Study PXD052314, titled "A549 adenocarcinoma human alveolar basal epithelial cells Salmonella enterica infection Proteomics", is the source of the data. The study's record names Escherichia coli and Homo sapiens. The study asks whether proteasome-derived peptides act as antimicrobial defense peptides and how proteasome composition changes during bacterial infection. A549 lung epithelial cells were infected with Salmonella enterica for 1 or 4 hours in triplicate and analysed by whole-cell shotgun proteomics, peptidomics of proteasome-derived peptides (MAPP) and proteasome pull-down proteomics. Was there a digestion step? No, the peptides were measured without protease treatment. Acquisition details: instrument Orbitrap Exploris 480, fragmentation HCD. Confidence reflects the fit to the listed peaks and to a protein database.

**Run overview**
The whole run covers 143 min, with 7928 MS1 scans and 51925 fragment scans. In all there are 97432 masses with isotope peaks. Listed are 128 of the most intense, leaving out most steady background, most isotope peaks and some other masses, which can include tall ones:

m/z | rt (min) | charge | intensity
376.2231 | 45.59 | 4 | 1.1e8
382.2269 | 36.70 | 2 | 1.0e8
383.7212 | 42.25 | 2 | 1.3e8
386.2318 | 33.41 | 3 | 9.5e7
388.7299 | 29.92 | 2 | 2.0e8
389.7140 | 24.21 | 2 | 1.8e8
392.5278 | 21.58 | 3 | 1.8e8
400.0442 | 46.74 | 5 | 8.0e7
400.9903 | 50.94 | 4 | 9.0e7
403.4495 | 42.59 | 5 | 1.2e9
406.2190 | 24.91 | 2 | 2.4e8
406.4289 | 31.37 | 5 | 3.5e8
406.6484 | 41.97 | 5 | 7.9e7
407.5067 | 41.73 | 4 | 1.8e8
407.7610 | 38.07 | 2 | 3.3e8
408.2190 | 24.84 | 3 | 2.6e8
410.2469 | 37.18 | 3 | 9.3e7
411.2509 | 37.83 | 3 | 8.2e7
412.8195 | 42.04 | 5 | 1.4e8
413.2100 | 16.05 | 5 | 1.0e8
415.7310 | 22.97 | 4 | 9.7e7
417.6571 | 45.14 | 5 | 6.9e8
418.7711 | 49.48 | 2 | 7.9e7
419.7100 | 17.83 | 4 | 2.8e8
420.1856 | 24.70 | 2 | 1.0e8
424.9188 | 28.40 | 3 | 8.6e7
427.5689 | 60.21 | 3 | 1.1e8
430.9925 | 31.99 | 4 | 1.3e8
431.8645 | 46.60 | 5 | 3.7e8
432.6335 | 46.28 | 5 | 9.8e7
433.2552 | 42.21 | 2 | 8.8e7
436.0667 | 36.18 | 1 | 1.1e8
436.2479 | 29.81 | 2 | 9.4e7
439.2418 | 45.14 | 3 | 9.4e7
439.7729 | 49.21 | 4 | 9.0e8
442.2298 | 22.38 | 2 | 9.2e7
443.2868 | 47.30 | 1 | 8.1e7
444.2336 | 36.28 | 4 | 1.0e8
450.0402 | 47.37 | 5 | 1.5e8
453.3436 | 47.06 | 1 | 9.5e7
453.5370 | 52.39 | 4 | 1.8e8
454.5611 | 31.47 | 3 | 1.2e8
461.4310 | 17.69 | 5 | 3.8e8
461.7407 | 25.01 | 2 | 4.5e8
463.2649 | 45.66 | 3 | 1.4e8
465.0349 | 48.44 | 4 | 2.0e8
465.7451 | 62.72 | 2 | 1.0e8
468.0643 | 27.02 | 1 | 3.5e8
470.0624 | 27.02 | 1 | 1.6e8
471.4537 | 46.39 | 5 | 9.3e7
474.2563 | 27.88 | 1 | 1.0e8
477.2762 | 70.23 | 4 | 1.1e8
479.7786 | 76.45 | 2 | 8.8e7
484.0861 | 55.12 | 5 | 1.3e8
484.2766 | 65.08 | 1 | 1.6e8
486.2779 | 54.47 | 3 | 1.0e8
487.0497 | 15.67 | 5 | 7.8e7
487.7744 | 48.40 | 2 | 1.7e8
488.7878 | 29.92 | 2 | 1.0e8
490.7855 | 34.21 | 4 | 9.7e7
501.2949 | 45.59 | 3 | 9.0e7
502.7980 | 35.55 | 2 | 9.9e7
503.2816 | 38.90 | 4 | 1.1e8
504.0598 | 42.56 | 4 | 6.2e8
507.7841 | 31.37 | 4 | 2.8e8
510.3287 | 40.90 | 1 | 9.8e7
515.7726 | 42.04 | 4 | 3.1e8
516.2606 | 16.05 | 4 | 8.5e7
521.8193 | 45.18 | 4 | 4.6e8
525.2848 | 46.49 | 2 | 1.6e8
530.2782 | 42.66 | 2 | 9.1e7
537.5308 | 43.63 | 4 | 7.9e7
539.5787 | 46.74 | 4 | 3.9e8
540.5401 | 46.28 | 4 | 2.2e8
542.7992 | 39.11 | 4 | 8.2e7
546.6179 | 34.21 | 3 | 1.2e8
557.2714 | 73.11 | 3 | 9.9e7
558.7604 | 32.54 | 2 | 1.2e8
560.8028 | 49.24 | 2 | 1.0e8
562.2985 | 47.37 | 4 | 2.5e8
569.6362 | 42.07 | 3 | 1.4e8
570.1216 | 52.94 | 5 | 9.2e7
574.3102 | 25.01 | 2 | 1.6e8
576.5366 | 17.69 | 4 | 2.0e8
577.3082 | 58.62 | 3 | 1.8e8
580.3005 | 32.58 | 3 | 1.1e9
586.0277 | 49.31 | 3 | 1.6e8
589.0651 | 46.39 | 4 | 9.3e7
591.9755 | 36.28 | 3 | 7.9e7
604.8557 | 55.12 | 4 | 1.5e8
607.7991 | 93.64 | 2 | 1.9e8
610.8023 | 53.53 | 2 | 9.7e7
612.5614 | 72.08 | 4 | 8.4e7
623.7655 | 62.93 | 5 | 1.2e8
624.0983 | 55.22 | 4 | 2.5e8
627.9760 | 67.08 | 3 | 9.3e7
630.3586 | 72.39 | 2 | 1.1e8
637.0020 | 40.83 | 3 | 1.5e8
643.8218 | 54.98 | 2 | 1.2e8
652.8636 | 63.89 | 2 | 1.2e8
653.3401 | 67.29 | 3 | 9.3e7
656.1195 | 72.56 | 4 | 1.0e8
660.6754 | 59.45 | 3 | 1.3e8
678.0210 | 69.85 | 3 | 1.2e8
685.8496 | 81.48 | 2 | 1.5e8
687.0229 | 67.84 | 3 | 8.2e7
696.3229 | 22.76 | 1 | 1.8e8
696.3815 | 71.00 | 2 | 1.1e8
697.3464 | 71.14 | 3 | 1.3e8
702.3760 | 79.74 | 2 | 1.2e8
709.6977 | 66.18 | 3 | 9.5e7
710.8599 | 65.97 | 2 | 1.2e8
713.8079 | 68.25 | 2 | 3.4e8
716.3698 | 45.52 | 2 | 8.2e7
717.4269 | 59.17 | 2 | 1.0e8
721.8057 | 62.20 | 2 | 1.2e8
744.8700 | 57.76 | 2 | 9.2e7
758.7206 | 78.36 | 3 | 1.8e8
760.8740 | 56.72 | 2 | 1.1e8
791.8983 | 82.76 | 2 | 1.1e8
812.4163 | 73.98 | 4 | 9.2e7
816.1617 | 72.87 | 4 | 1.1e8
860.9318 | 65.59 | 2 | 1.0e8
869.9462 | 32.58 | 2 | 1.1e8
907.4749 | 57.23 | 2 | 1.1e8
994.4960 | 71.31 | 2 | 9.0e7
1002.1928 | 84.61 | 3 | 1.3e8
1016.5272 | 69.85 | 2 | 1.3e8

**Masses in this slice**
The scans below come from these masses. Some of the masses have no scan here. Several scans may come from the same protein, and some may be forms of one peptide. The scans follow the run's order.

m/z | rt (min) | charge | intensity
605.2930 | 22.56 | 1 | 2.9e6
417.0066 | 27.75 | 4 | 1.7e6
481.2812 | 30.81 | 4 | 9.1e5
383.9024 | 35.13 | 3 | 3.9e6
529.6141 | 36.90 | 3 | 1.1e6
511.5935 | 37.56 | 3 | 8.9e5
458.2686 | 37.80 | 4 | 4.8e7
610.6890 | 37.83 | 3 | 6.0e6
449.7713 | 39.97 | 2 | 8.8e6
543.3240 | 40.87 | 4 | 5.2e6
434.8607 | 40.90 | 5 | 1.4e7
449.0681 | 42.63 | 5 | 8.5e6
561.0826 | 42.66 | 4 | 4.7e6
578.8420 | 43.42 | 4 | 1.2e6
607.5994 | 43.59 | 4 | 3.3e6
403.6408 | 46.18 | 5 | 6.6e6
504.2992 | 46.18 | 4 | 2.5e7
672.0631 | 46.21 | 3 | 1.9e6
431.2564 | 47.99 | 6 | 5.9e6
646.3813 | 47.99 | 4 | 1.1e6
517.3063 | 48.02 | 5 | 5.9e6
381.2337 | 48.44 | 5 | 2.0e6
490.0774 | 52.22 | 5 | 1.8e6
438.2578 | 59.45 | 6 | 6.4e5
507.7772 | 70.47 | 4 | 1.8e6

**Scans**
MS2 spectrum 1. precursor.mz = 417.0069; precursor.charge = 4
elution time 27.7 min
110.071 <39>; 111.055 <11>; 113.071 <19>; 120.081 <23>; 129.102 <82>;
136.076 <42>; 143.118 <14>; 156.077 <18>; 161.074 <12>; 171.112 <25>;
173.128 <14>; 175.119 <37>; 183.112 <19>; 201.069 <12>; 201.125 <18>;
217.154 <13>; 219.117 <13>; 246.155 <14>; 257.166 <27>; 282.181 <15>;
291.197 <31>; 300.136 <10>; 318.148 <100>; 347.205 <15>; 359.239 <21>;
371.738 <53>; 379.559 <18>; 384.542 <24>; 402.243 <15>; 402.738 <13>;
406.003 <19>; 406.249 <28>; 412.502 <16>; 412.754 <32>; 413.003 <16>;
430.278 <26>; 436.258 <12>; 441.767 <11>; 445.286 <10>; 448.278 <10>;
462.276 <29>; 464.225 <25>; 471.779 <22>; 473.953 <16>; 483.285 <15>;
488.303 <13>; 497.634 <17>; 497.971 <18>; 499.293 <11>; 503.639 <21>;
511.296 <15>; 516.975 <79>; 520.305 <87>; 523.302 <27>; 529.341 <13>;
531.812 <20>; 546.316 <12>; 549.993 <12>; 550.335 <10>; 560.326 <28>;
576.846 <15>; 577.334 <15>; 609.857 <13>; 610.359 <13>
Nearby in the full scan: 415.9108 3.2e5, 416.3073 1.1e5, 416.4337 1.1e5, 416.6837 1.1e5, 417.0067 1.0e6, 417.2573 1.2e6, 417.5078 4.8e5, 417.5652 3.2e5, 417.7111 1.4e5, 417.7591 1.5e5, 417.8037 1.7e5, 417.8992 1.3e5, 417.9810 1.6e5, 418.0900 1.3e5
Candidate: VTRRIPAEGRVALAR (0.99)
Matched peaks: 175.119 [y1], 246.155 [y2], 359.239 [y3], 430.278 [y4], 529.341 [y5], 371.738 [y7++], 436.258 [y8++], 471.779 [y9++], 520.305 [y10++], 347.205 [y10+++], 576.846 [y11++], 201.125 [b2], 257.166 [b4++], 462.276 [b8++], 379.559 [b10+++], 473.953 [b13+++], 497.634 [b14+++], 511.296 [y10-H2O++], 183.112 [b2-H2O], 560.326 [b10-NH3++], 609.857 [b11-NH3++], 173.128 [a2], 412.502 [precursor-H2O++++], 412.754 [precursor-NH3++++], 282.181 [IPA internal], 413.003 [precursor-NH3++++ isotope], 497.971 [b14+++ isotope], 610.359 [b11-NH3++ isotope]

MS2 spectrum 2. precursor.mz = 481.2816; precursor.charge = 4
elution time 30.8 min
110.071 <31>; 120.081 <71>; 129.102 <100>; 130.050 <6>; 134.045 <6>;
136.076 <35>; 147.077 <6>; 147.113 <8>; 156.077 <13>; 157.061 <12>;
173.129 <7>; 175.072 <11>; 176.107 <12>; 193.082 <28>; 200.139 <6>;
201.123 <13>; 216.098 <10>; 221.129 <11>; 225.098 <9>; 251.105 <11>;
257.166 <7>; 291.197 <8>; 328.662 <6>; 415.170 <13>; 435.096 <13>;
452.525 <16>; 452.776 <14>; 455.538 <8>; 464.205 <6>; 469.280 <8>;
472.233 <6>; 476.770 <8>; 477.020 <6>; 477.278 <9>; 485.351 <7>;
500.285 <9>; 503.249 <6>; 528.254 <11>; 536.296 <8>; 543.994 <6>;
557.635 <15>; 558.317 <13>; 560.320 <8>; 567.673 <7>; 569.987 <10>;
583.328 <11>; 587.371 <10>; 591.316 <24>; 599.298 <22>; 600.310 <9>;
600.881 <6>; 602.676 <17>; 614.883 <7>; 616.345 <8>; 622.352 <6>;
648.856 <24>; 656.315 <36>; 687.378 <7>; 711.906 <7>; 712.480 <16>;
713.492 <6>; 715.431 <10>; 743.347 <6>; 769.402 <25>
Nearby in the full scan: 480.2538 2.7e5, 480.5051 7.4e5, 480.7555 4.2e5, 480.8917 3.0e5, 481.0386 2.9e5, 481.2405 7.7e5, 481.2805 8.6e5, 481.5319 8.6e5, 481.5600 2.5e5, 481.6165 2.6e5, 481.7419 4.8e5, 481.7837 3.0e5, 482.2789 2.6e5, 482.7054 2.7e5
Against scan 1, the neutral mass is about 257.10 Da heavier. The peaks in common include that scan's b2 and b4++. Shifted by that mass, divided by the ion's charge: scan 1's y2 to 503.249 (y5 here), y3 to 616.345 (y6 here), y4 to 687.378 (y7 here), y7++ to 500.285 (y10++ here), y10++ to 648.856 (y13++ here).
Candidate: VTRRIPAEGRVALARAAD (0.90)
Matched peaks: 134.045 [y1], 503.249 [y5], 616.345 [y6], 687.378 [y7], 500.285 [y10++], 648.856 [y13++], 201.123 [b2], 257.166 [b4++], 591.316 [y12-H2O++], 560.320 [b10-NH3++], 173.129 [a2], 477.020 [precursor-NH3++++]

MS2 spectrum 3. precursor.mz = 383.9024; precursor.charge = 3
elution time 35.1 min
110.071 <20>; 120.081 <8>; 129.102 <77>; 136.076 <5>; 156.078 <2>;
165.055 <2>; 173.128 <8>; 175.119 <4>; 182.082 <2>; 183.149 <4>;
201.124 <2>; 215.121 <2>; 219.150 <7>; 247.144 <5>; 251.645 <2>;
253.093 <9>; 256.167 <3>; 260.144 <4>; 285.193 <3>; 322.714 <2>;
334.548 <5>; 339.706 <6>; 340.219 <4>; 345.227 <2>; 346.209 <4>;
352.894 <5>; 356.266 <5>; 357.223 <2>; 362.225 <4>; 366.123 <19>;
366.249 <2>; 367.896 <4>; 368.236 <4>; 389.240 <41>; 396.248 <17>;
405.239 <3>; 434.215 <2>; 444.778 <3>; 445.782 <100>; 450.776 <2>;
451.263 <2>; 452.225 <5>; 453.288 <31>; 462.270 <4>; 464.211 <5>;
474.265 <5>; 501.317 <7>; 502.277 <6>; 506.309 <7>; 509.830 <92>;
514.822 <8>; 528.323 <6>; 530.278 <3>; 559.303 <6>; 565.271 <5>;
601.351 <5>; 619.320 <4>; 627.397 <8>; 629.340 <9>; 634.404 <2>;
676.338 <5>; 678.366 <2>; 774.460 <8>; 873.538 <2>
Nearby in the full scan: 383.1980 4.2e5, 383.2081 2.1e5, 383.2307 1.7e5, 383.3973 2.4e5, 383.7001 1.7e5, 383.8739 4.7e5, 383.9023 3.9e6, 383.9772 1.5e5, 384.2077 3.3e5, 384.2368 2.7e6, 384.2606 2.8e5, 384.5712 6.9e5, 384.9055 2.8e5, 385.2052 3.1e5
Candidate: MKVFVTRRI (0.99)
Matched peaks: 322.714 [y5++], 396.248 [y6++], 445.782 [y7++], 509.830 [y8++], 260.144 [b2], 528.323 [y4-NH3], 627.397 [y5-NH3], 774.460 [y6-NH3], 873.538 [y7-NH3], 501.317 [y8-NH3++], 357.223 [VTR internal], 120.081 [imm(F)]

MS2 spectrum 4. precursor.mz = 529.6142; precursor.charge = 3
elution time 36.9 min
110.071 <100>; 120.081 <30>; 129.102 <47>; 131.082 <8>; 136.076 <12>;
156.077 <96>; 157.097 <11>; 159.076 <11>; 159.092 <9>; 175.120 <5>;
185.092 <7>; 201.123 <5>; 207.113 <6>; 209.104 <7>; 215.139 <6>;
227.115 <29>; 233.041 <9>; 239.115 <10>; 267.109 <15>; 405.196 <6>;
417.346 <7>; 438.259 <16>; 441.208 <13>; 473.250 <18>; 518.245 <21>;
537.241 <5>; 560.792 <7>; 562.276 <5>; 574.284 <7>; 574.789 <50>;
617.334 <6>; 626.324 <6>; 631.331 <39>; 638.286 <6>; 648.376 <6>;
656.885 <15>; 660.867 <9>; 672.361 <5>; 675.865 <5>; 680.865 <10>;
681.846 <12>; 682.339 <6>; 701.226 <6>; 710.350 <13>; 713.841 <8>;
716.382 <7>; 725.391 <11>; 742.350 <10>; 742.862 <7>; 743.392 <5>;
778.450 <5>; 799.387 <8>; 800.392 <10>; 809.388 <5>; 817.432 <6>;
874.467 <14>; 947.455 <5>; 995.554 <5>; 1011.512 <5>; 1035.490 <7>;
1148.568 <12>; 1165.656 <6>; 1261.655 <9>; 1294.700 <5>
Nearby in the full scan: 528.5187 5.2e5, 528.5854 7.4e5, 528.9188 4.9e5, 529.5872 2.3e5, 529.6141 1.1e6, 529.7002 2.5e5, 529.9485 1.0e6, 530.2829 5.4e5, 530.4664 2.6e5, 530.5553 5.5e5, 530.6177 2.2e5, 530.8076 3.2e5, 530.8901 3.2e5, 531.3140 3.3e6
Candidate: HEVGRTEPELLVAH (0.99)
Matched peaks: 156.077 [y1], 227.115 [y2], 778.450 [y7], 660.867 [y12++], 725.391 [y13++], 267.109 [b2], 809.388 [b7], 405.196 [b7++], 1035.490 [b9], 518.245 [b9++], 1148.568 [b10], 574.789 [b10++], 1261.655 [b11], 631.331 [b11++], 680.865 [b12++], 716.382 [b13++], 209.104 [y2-H2O], 562.276 [b5-NH3], 672.361 [b12-NH3++], 239.115 [a2], 129.102 [VG-CO internal], 157.097 [VG internal], 110.071 [imm(H)]

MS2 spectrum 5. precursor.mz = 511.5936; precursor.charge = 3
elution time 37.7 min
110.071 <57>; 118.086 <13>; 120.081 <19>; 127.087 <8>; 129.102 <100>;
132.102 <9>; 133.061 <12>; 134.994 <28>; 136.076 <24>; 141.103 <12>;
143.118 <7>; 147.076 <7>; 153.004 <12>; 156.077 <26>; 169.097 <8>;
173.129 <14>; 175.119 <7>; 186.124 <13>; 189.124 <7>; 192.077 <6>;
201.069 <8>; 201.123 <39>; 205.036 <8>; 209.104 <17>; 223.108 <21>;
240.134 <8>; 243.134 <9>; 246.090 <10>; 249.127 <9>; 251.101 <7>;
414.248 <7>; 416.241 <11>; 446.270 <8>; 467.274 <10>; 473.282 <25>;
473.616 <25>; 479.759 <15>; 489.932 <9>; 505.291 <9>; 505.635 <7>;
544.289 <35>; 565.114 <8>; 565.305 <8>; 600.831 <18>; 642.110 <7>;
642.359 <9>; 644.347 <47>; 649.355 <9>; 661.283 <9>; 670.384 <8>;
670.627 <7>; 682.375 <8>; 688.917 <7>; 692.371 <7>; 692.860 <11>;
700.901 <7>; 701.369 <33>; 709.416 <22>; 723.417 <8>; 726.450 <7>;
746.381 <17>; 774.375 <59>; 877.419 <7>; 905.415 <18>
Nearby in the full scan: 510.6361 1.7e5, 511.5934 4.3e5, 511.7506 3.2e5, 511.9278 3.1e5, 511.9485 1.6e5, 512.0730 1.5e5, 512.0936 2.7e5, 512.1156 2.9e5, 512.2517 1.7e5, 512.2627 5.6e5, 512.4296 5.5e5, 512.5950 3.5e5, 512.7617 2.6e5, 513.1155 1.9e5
Candidate: MNSLEMTPAVRQR (0.99)
Matched peaks: 175.119 [y1], 726.450 [y6], 414.248 [y7++], 479.759 [y8++], 544.289 [y9++], 600.831 [y10++], 644.347 [y11++], 701.369 [y12++], 246.090 [b2], 709.416 [y6-NH3], 692.371 [y12-H2O++], 692.860 [y12-NH3++]

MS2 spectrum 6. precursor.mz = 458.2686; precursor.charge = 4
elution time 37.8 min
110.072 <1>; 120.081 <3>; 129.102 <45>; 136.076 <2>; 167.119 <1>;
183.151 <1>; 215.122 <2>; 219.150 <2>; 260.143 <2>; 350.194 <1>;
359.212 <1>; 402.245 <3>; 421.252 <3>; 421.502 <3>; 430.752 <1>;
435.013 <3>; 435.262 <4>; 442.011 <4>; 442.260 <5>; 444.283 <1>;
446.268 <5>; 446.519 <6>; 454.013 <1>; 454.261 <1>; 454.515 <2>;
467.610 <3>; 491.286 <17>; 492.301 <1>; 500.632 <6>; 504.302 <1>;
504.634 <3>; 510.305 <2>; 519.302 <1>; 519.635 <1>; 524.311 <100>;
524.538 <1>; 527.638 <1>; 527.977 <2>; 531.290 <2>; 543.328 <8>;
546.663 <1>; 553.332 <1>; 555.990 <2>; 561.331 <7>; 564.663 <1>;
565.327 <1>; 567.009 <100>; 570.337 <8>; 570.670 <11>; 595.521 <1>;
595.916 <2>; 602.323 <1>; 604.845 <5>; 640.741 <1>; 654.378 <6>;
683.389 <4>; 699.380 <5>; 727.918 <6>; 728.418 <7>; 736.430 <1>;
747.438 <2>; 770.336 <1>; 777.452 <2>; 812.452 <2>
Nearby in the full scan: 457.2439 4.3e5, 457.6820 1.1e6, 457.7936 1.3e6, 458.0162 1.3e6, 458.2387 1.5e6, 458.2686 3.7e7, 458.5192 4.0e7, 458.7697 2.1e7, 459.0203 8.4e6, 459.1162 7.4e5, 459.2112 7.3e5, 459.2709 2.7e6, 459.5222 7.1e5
Candidate: MKVFVTRRIPAEGRVA (0.99)
Matched peaks: 402.245 [y4], 531.290 [y5], 602.323 [y6], 699.380 [y7], 350.194 [y7++], 812.452 [y8], 442.260 [y12+++], 736.430 [y13++], 491.286 [y13+++], 524.311 [y14+++], 567.009 [y15+++], 260.143 [b2], 359.212 [b3], 604.845 [y11-NH3++], 654.378 [y12-NH3++], 727.918 [y13-NH3++], 777.452 [y14-NH3++], 454.013 [precursor-NH3++++], 120.081 [imm(F)], 454.261 [precursor-NH3++++ isotope], 454.515 [precursor-NH3++++ 2nd isotope], 728.418 [y13-NH3++ isotope]

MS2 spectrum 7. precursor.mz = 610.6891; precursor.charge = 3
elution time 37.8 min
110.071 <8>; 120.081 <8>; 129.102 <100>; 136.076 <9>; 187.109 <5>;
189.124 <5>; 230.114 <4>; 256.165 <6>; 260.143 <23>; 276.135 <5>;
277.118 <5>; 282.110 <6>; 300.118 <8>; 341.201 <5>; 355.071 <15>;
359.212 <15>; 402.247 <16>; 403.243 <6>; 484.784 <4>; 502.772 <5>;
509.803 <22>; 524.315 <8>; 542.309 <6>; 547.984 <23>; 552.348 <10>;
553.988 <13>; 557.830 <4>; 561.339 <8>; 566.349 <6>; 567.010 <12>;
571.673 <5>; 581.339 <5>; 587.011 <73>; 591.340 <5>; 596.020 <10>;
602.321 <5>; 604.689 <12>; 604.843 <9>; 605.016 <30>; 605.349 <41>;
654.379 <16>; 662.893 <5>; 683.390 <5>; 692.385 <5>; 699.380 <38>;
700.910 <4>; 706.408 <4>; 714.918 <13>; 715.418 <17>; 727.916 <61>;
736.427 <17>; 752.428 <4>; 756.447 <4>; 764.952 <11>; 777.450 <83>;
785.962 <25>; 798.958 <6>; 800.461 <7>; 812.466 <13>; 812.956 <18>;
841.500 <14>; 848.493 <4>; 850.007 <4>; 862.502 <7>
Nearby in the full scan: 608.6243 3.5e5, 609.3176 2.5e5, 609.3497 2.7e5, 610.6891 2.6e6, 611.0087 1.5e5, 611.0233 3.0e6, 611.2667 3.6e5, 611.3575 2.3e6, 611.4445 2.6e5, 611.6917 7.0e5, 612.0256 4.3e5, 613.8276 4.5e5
The same neutral mass as scan 6, at another charge and at about the same time. Recurring here: scan 6's b3, y4, y6, y7, y8, y13++, y14+++ and y15+++.
Candidate: MKVFVTRRIPAEGRVA (0.99)
Matched peaks: 189.124 [y2], 402.247 [y4], 602.321 [y6], 699.380 [y7], 812.466 [y8], 484.784 [y9++], 662.893 [y12++], 736.427 [y13++], 785.962 [y14++], 524.315 [y14+++], 850.007 [y15++], 567.010 [y15+++], 260.143 [b2], 359.212 [b3], 605.349 [b5], 706.408 [b6], 862.502 [b7], 509.803 [b8++], 566.349 [b9++], 714.918 [b12++], 604.843 [y11-NH3++], 654.379 [y12-NH3++], 727.916 [y13-NH3++], 777.450 [y14-NH3++], 841.500 [y15-NH3++], 341.201 [b3-H2O], 557.830 [b9-NH3++], 812.956 [b14-NH3++], 604.689 [precursor-H2O+++], 605.016 [precursor-NH3+++], 120.081 [imm(F)], 715.418 [b12++ isotope]

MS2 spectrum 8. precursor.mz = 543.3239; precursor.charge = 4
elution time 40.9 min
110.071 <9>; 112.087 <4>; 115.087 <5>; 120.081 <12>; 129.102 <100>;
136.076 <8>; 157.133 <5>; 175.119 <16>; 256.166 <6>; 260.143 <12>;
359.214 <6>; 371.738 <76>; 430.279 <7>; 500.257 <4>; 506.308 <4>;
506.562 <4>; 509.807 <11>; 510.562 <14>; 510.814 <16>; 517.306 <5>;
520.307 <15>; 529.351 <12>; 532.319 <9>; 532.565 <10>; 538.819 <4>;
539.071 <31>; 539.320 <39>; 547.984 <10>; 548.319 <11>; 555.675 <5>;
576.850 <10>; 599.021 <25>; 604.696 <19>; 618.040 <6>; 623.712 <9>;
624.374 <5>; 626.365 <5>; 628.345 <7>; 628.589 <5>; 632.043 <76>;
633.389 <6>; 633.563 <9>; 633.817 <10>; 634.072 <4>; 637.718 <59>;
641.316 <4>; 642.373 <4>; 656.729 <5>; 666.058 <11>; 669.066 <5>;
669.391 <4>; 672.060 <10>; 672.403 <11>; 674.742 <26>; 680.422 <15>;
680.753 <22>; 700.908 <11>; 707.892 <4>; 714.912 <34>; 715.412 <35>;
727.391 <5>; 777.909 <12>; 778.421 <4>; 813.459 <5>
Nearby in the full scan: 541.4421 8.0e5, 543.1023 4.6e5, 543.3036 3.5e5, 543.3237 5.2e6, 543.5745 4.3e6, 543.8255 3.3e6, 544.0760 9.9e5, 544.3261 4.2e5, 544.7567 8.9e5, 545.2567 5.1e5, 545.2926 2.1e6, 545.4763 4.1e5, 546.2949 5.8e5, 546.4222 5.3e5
Against scan 7, the neutral mass is about 340.22 Da heavier. The peaks in common include scan 7's b2, b3, b8++ and b12++. Shifted by that mass, divided by the ion's charge: scan 7's y2 to 529.351 (y5 here), y14+++ to 637.718 (y17+++ here), y15+++ to 680.422 (y18+++ here).
Candidate: MKVFVTRRIPAEGRVALAR (0.99)
Matched peaks: 175.119 [y1], 430.279 [y4], 529.351 [y5], 371.738 [y7++], 520.307 [y10++], 576.850 [y11++], 555.675 [y15+++], 637.718 [y17+++], 680.422 [y18+++], 260.143 [b2], 359.214 [b3], 509.807 [b8++], 714.912 [b12++], 547.984 [b14+++], 604.696 [b16+++], 642.373 [b17+++], 666.058 [b18+++], 538.819 [precursor-H2O++++], 539.071 [precursor-NH3++++], 256.166 [ALA internal], 112.087 [imm(R-NH3)], 120.081 [imm(F)], 539.320 [precursor-NH3++++ isotope], 548.319 [b14+++ isotope], 680.753 [y18+++ isotope], 715.412 [b12++ isotope]

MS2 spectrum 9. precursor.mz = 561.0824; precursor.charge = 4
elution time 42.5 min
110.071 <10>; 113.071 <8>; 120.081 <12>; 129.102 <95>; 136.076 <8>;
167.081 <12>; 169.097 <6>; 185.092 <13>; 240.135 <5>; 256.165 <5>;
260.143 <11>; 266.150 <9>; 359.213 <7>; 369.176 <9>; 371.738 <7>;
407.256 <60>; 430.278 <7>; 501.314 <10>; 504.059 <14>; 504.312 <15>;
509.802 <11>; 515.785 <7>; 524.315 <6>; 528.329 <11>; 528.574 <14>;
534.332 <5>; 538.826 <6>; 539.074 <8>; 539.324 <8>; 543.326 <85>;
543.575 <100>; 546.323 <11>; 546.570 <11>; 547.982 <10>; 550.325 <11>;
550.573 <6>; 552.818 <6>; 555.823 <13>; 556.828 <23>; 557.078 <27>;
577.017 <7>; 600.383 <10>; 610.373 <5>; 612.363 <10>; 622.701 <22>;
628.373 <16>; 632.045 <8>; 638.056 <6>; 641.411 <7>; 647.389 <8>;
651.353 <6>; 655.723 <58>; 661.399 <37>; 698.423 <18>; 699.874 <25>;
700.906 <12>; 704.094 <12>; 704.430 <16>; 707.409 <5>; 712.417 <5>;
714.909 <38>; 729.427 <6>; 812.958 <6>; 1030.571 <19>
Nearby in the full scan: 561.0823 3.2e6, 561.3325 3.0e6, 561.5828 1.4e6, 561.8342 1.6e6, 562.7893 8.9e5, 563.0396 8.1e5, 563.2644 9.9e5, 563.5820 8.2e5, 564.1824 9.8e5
Compared with scan 8, the neutral mass is about 71.03 Da heavier. Shared peaks include scan 8's b2, b3, b8++, b12++ and b14+++. Shifted by that mass, divided by the ion's charge: that scan's y4 to 501.314 (y5 here), y5 to 600.383 (y6 here), y7++ to 407.256 (y8++ here), y10++ to 555.823 (y11++ here), y11++ to 612.363 (y12++ here).
Candidate: MKVFVTRRIPAEGRVALARA (0.99)
Matched peaks: 430.278 [y4], 501.314 [y5], 600.383 [y6], 407.256 [y8++], 555.823 [y11++], 612.363 [y12++], 546.323 [y15+++], 628.373 [y17+++], 661.399 [y18+++], 704.094 [y19+++], 260.143 [b2], 359.213 [b3], 509.802 [b8++], 714.909 [b12++], 547.982 [b14+++], 812.958 [b14-NH3++], 556.828 [precursor-NH3++++], 256.165 [ALA internal], 120.081 [imm(F)], 557.078 [precursor-NH3++++ isotope], 704.430 [y19+++ isotope]

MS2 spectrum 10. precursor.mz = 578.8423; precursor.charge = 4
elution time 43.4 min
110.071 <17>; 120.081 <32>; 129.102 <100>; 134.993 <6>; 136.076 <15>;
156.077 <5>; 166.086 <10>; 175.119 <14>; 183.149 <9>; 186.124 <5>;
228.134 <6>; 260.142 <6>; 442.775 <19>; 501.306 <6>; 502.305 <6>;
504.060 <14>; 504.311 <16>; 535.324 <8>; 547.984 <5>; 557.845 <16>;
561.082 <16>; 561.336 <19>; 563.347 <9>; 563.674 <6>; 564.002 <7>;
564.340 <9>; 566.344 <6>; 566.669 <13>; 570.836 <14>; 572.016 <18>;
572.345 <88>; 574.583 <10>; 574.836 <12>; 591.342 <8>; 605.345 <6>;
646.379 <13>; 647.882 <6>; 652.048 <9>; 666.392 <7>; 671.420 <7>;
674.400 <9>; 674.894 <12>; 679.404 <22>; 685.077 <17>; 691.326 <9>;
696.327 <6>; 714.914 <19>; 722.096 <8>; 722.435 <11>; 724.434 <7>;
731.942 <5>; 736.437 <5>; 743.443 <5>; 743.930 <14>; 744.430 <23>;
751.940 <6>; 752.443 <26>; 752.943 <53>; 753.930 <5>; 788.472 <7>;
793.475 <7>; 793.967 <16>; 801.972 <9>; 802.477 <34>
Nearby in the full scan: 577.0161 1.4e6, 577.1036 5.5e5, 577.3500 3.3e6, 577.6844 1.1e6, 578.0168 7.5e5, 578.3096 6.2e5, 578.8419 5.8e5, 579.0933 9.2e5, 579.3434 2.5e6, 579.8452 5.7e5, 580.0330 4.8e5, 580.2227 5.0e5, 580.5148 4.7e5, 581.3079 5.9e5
Compared with scan 9, this peptide measures about 71.04 Da heavier. Recurring here: scan 9's b2, b12++ and b14+++. Moved by the same mass, divided by the ion's charge: that scan's y5 to 572.345 (y6 here), y6 to 671.420 (y7 here), y8++ to 442.775 (y9++ here), y11++ to 591.342 (y12++ here), y12++ to 647.882 (y13++ here).
Candidate: MKVFVTRRIPAEGRVALARAA (0.90)
Matched peaks: 572.345 [y6], 671.420 [y7], 442.775 [y9++], 591.342 [y12++], 647.882 [y13++], 652.048 [y18+++], 685.077 [y19+++], 260.142 [b2], 605.345 [b5], 566.344 [b9++], 714.914 [b12++], 547.984 [b14+++], 574.583 [precursor-NH3++++], 120.081 [imm(F)], 574.836 [precursor-NH3++++ isotope]

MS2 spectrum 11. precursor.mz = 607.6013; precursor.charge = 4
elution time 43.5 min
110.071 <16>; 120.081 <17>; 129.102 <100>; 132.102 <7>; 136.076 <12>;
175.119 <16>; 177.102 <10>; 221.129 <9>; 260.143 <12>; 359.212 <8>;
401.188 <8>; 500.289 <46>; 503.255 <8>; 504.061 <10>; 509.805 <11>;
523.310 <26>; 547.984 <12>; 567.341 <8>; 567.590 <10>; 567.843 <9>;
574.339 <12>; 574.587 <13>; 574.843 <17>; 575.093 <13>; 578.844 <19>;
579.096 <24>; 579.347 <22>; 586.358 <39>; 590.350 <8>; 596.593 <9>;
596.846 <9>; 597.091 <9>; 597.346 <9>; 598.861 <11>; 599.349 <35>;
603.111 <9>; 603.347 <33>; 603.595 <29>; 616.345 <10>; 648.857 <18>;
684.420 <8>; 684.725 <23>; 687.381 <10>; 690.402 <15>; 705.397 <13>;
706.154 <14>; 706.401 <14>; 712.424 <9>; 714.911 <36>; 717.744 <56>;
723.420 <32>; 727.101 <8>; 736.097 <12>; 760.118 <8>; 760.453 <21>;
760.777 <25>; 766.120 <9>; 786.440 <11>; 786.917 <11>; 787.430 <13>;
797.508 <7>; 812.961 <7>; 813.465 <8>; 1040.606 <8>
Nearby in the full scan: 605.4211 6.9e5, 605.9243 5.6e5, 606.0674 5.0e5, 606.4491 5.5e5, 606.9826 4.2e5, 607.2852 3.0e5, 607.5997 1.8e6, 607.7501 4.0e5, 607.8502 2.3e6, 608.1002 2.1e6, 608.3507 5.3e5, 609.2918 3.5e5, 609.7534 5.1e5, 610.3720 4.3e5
Against scan 10, this peptide measures about 115.04 Da heavier. Recurring here: scan 10's b2, b12++ and b14+++. Moved by the same mass, divided by the ion's charge: scan 10's y6 to 687.381 (y7 here), y7 to 786.440 (y8 here), y9++ to 500.289 (y10++ here), y12++ to 648.857 (y13++ here), y13++ to 705.397 (y14++ here).
Candidate: MKVFVTRRIPAEGRVALARAAD (0.99)
Matched peaks: 503.255 [y5], 616.345 [y6], 687.381 [y7], 786.440 [y8], 500.289 [y10++], 648.857 [y13++], 705.397 [y14++], 690.402 [y19+++], 723.420 [y20+++], 766.120 [y21+++], 574.843 [y21++++], 260.143 [b2], 359.212 [b3], 706.401 [b6], 509.805 [b8++], 714.911 [b12++], 547.984 [b14+++], 812.961 [b14-NH3++], 603.347 [precursor-NH3++++], 120.081 [imm(F)], 575.093 [y21++++ isotope], 603.595 [precursor-NH3++++ isotope], 813.465 [b14-NH3++ isotope]

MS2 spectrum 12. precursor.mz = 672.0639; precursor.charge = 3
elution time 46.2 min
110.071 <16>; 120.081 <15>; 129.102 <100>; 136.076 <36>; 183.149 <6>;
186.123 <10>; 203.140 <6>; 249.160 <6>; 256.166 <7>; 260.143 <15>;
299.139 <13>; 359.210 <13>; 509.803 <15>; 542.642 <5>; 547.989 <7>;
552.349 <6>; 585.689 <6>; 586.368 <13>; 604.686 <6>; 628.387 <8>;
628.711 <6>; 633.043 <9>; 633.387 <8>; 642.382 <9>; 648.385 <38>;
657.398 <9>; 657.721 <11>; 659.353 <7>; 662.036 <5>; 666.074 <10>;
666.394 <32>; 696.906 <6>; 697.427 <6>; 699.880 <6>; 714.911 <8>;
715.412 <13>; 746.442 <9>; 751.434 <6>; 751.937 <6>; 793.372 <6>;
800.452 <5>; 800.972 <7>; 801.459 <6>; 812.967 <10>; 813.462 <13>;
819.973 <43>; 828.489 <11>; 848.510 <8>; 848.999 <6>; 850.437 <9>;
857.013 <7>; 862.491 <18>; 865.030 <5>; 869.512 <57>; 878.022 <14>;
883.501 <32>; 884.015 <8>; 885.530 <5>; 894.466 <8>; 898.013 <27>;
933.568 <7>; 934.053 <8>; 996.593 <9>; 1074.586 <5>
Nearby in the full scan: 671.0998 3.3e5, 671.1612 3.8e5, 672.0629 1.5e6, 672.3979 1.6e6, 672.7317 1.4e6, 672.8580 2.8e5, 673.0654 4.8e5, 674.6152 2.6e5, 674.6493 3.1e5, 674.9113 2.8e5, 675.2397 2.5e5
Compared with scan 8, this peptide measures about 156.10 Da lighter. Recurring here: that scan's b2, b3, b8++ and b12++. Moved by the same mass, divided by the ion's charge: that scan's y17+++ to 585.689 (y16+++ here), y18+++ to 628.387 (y17+++ here).
Candidate: MKVFVTRRIPAEGRVALA (0.90)
Matched peaks: 203.140 [y2], 586.368 [y6], 715.412 [y7], 883.501 [y9], 996.593 [y10], 828.489 [y15++], 878.022 [y16++], 585.689 [y16+++], 628.387 [y17+++], 260.143 [b2], 359.210 [b3], 862.491 [b7], 509.803 [b8++], 714.911 [b12++], 256.166 [y3-H2O], 696.906 [y13-NH3++], 746.442 [y14-NH3++], 819.973 [y15-NH3++], 869.512 [y16-NH3++], 812.967 [b14-NH3++], 898.013 [b16-NH3++], 666.394 [precursor-NH3+++], 120.081 [imm(F)], 813.462 [b14-NH3++ isotope]

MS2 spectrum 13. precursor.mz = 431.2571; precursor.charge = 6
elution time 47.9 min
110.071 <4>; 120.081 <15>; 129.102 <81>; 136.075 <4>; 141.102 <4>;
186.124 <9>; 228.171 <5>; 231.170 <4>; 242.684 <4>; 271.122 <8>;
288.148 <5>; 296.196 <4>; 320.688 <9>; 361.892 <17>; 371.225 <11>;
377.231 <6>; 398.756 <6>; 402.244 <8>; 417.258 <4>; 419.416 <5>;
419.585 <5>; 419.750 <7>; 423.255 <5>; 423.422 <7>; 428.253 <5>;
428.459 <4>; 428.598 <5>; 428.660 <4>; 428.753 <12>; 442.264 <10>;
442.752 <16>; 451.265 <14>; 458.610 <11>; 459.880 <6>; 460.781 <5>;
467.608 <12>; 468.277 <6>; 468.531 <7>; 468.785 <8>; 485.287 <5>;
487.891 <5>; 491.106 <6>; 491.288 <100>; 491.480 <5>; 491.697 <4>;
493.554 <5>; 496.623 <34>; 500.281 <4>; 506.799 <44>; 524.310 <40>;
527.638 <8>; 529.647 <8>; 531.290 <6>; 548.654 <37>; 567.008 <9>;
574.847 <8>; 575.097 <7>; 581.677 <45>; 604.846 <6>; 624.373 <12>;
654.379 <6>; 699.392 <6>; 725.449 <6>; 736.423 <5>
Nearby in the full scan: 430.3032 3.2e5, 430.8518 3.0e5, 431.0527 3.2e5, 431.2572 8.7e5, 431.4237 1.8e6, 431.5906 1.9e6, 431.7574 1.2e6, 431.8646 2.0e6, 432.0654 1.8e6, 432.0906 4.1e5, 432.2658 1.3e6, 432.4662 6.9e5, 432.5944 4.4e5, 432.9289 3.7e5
Compared with scan 7, this peptide measures about 752.45 Da heavier. The peaks in common include that scan's y4, y13++, y14+++ and y15+++.
Candidate: MRPVRLMKVFVTRRIPAEGRVA (0.90)
Matched peaks: 402.244 [y4], 531.290 [y5], 442.264 [y12+++], 736.423 [y13++], 491.288 [y13+++], 524.310 [y14+++], 567.008 [y15+++], 288.148 [b2], 320.688 [b5++], 377.231 [b6++], 442.752 [b7++], 506.799 [b8++], 371.225 [b9+++], 604.846 [y11-NH3++], 654.379 [y12-NH3++], 271.122 [b2-NH3], 428.253 [precursor-H2O^6], 228.171 [KV internal], 725.449 [PVRLMK internal], 120.081 [imm(F)]

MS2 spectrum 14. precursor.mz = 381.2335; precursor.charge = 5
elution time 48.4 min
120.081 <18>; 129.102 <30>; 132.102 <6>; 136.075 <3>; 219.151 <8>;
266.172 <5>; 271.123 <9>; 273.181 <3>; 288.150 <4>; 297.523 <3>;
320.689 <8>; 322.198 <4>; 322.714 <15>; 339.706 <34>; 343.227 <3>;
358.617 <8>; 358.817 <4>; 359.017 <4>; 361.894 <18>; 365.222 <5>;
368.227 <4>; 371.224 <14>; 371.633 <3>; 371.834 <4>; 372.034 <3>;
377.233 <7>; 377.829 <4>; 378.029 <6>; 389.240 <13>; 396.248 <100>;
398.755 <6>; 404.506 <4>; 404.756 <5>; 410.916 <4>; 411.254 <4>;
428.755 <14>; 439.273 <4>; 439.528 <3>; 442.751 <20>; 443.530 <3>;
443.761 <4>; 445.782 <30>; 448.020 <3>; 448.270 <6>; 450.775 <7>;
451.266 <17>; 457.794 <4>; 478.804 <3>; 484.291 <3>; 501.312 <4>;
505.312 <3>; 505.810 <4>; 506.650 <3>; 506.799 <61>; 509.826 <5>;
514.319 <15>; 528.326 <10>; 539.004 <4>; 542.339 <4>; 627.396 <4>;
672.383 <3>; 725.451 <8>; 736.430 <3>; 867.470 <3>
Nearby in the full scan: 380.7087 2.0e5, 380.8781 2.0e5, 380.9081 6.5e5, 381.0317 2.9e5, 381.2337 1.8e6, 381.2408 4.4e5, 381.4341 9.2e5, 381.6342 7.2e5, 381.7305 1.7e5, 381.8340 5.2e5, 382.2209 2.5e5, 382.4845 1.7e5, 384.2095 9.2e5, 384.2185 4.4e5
Relative to scan 13, the neutral mass is about 680.37 Da lighter. Shared peaks include scan 13's b2, b5++, b6++, b7++, b8++ and b9+++. Shifted by that mass, divided by the ion's charge: scan 13's y13++ to 396.248 (y6++ here), y14+++ to 297.523 (y7+++ here).
Candidate: MRPVRLMKVFVTRRI (0.99)
Matched peaks: 132.102 [y1], 273.181 [y4++], 322.714 [y5++], 396.248 [y6++], 445.782 [y7++], 297.523 [y7+++], 509.826 [y8++], 506.650 [y12+++], 539.004 [y13+++], 288.150 [b2], 320.689 [b5++], 377.233 [b6++], 442.751 [b7++], 506.799 [b8++], 371.224 [b9+++], 528.326 [y4-NH3], 627.396 [y5-NH3], 501.312 [y8-NH3++], 271.123 [b2-NH3], 736.430 [b6-NH3], 368.227 [b6-H2O++], 867.470 [b7-NH3], 377.829 [precursor-NH3^5], 725.451 [PVRLMK internal], 120.081 [imm(F)], 378.029 [precursor-NH3^5 isotope]

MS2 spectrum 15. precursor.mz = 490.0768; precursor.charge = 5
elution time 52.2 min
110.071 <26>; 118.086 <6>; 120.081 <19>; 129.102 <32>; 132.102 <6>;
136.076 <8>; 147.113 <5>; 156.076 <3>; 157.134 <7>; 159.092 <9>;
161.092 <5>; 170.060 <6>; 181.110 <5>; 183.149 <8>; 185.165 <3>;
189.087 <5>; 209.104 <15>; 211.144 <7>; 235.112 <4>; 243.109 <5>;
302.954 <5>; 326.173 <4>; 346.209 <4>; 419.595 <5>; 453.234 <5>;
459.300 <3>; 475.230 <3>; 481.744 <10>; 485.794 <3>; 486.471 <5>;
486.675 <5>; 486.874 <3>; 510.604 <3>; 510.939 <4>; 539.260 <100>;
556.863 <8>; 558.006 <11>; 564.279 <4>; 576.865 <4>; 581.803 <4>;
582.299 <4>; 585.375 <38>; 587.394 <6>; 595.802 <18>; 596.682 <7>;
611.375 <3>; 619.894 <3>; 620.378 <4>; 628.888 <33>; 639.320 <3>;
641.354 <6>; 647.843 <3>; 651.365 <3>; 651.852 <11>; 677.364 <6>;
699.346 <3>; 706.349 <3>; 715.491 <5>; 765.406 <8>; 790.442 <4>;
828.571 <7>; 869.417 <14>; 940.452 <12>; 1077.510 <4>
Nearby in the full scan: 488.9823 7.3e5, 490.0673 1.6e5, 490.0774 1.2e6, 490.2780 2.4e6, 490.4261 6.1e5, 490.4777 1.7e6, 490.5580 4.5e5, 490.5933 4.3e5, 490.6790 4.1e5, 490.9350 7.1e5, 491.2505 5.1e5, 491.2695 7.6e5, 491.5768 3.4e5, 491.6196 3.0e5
Candidate: HAYTRYLGDLSGGQVLKKIAQK (0.99)
Matched peaks: 147.113 [y1], 346.209 [y3], 459.300 [y4], 587.394 [y5], 715.491 [y6], 828.571 [y7], 556.863 [y10++], 585.375 [y11++], 628.888 [y12++], 419.595 [y12+++], 209.104 [b2], 453.234 [b7++], 481.744 [b8++], 1077.510 [b9], 539.260 [b9++], 595.802 [b10++], 639.320 [b11++], 129.102 [y1-H2O], 576.865 [y11-NH3++], 619.894 [y12-H2O++], 620.378 [y12-NH3++], 181.110 [a2], 486.471 [precursor-H2O^5], 486.675 [precursor-NH3^5], 243.109 [GGQ internal], 110.071 [imm(H)], 136.076 [imm(Y)], 486.874 [precursor-NH3^5 isotope]

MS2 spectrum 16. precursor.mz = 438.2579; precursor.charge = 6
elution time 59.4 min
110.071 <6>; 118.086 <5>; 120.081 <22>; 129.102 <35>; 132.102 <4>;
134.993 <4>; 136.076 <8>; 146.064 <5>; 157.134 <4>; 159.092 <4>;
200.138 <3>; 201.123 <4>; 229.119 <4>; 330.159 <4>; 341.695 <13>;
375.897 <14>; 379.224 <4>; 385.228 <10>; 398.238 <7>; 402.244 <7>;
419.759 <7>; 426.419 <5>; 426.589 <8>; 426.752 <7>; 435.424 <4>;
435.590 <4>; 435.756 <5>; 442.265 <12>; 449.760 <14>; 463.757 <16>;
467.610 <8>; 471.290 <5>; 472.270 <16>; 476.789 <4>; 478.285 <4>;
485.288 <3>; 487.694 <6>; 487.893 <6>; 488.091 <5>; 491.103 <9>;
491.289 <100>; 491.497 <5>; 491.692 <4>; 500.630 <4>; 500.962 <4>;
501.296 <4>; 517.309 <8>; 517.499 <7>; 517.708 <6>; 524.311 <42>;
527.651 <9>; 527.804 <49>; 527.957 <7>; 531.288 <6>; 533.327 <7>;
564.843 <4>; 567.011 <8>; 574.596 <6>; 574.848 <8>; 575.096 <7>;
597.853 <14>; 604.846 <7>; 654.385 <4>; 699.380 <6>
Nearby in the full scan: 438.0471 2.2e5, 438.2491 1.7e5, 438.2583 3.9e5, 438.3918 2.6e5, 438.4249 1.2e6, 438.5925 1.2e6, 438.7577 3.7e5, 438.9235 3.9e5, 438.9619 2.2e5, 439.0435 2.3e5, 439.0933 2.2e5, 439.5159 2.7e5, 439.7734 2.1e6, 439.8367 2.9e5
Against scan 13, the neutral mass is about 42.00 Da heavier. Shared peaks include scan 13's y4, y5, y12+++, y13+++, y14+++ and y15+++. Moved by the same mass, divided by the ion's charge: that scan's b2 to 330.159, b5++ to 341.695, b6++ to 398.238, b7++ to 463.757, b8++ to 527.804.
Candidate: [+42.0106]-MRPVRLMKVFVTRRIPAEGRVA (0.99)
Matched peaks: 402.244 [y4], 531.288 [y5], 699.380 [y7], 442.265 [y12+++], 491.289 [y13+++], 524.311 [y14+++], 567.011 [y15+++], 330.159 [b2], 341.695 [b5++], 398.238 [b6++], 463.757 [b7++], 527.804 [b8++], 385.228 [b9+++], 500.962 [b12+++], 604.846 [y11-NH3++], 654.385 [y12-NH3++], 146.064 [a1], 435.424 [precursor-NH3^6], 201.123 [VT internal], 120.081 [imm(F)], 435.590 [precursor-NH3^6 isotope], 435.756 [precursor-NH3^6 2nd isotope], 501.296 [b12+++ isotope]

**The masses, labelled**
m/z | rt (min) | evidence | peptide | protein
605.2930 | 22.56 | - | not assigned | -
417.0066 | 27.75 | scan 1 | VTRRIPAEGRVALAR | GRHPR
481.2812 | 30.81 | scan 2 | VTRRIPAEGRVALARAAD | GRHPR
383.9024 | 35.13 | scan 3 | MKVFVTRRI | GRHPR
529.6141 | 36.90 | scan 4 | HEVGRTEPELLVAH | HMOX1
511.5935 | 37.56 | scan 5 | MNSLEMTPAVRQR | HMOX1
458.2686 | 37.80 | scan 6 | MKVFVTRRIPAEGRVA | GRHPR
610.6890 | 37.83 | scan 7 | MKVFVTRRIPAEGRVA | GRHPR
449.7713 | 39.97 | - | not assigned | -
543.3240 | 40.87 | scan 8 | MKVFVTRRIPAEGRVALAR | GRHPR
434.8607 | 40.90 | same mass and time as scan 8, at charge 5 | MKVFVTRRIPAEGRVALAR | GRHPR
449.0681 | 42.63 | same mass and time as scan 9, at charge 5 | MKVFVTRRIPAEGRVALARA | GRHPR
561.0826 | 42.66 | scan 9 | MKVFVTRRIPAEGRVALARA | GRHPR
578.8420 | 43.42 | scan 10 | MKVFVTRRIPAEGRVALARAA | GRHPR
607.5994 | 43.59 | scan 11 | MKVFVTRRIPAEGRVALARAAD | GRHPR
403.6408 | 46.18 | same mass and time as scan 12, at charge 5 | MKVFVTRRIPAEGRVALA | GRHPR
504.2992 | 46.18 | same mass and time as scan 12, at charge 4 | MKVFVTRRIPAEGRVALA | GRHPR
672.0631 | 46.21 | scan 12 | MKVFVTRRIPAEGRVALA | GRHPR
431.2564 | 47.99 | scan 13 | MRPVRLMKVFVTRRIPAEGRVA | GRHPR
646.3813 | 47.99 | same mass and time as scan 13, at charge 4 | MRPVRLMKVFVTRRIPAEGRVA | GRHPR
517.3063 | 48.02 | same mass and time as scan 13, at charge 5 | MRPVRLMKVFVTRRIPAEGRVA | GRHPR
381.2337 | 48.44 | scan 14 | MRPVRLMKVFVTRRI | GRHPR
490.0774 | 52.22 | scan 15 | HAYTRYLGDLSGGQVLKKIAQK | HMOX1
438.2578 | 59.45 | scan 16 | [+42.0106]-MRPVRLMKVFVTRRIPAEGRVA | GRHPR
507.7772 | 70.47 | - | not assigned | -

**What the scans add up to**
- Scans 1, 2, 3, 6, 7, 8, 9, 10, 11, 12, 13, 14 and 16: 11 peptides of Glyoxylate reductase/hydroxypyruvate reductase (GRHPR, Q9UBQ7). These scans cover residues 1-28 of its 328 residues.
- Scans 4, 5 and 15: 3 peptides of Heme oxygenase 1 (HMOX1, P09601). These scans cover residues 119-153 and 186-198 of its 288 residues.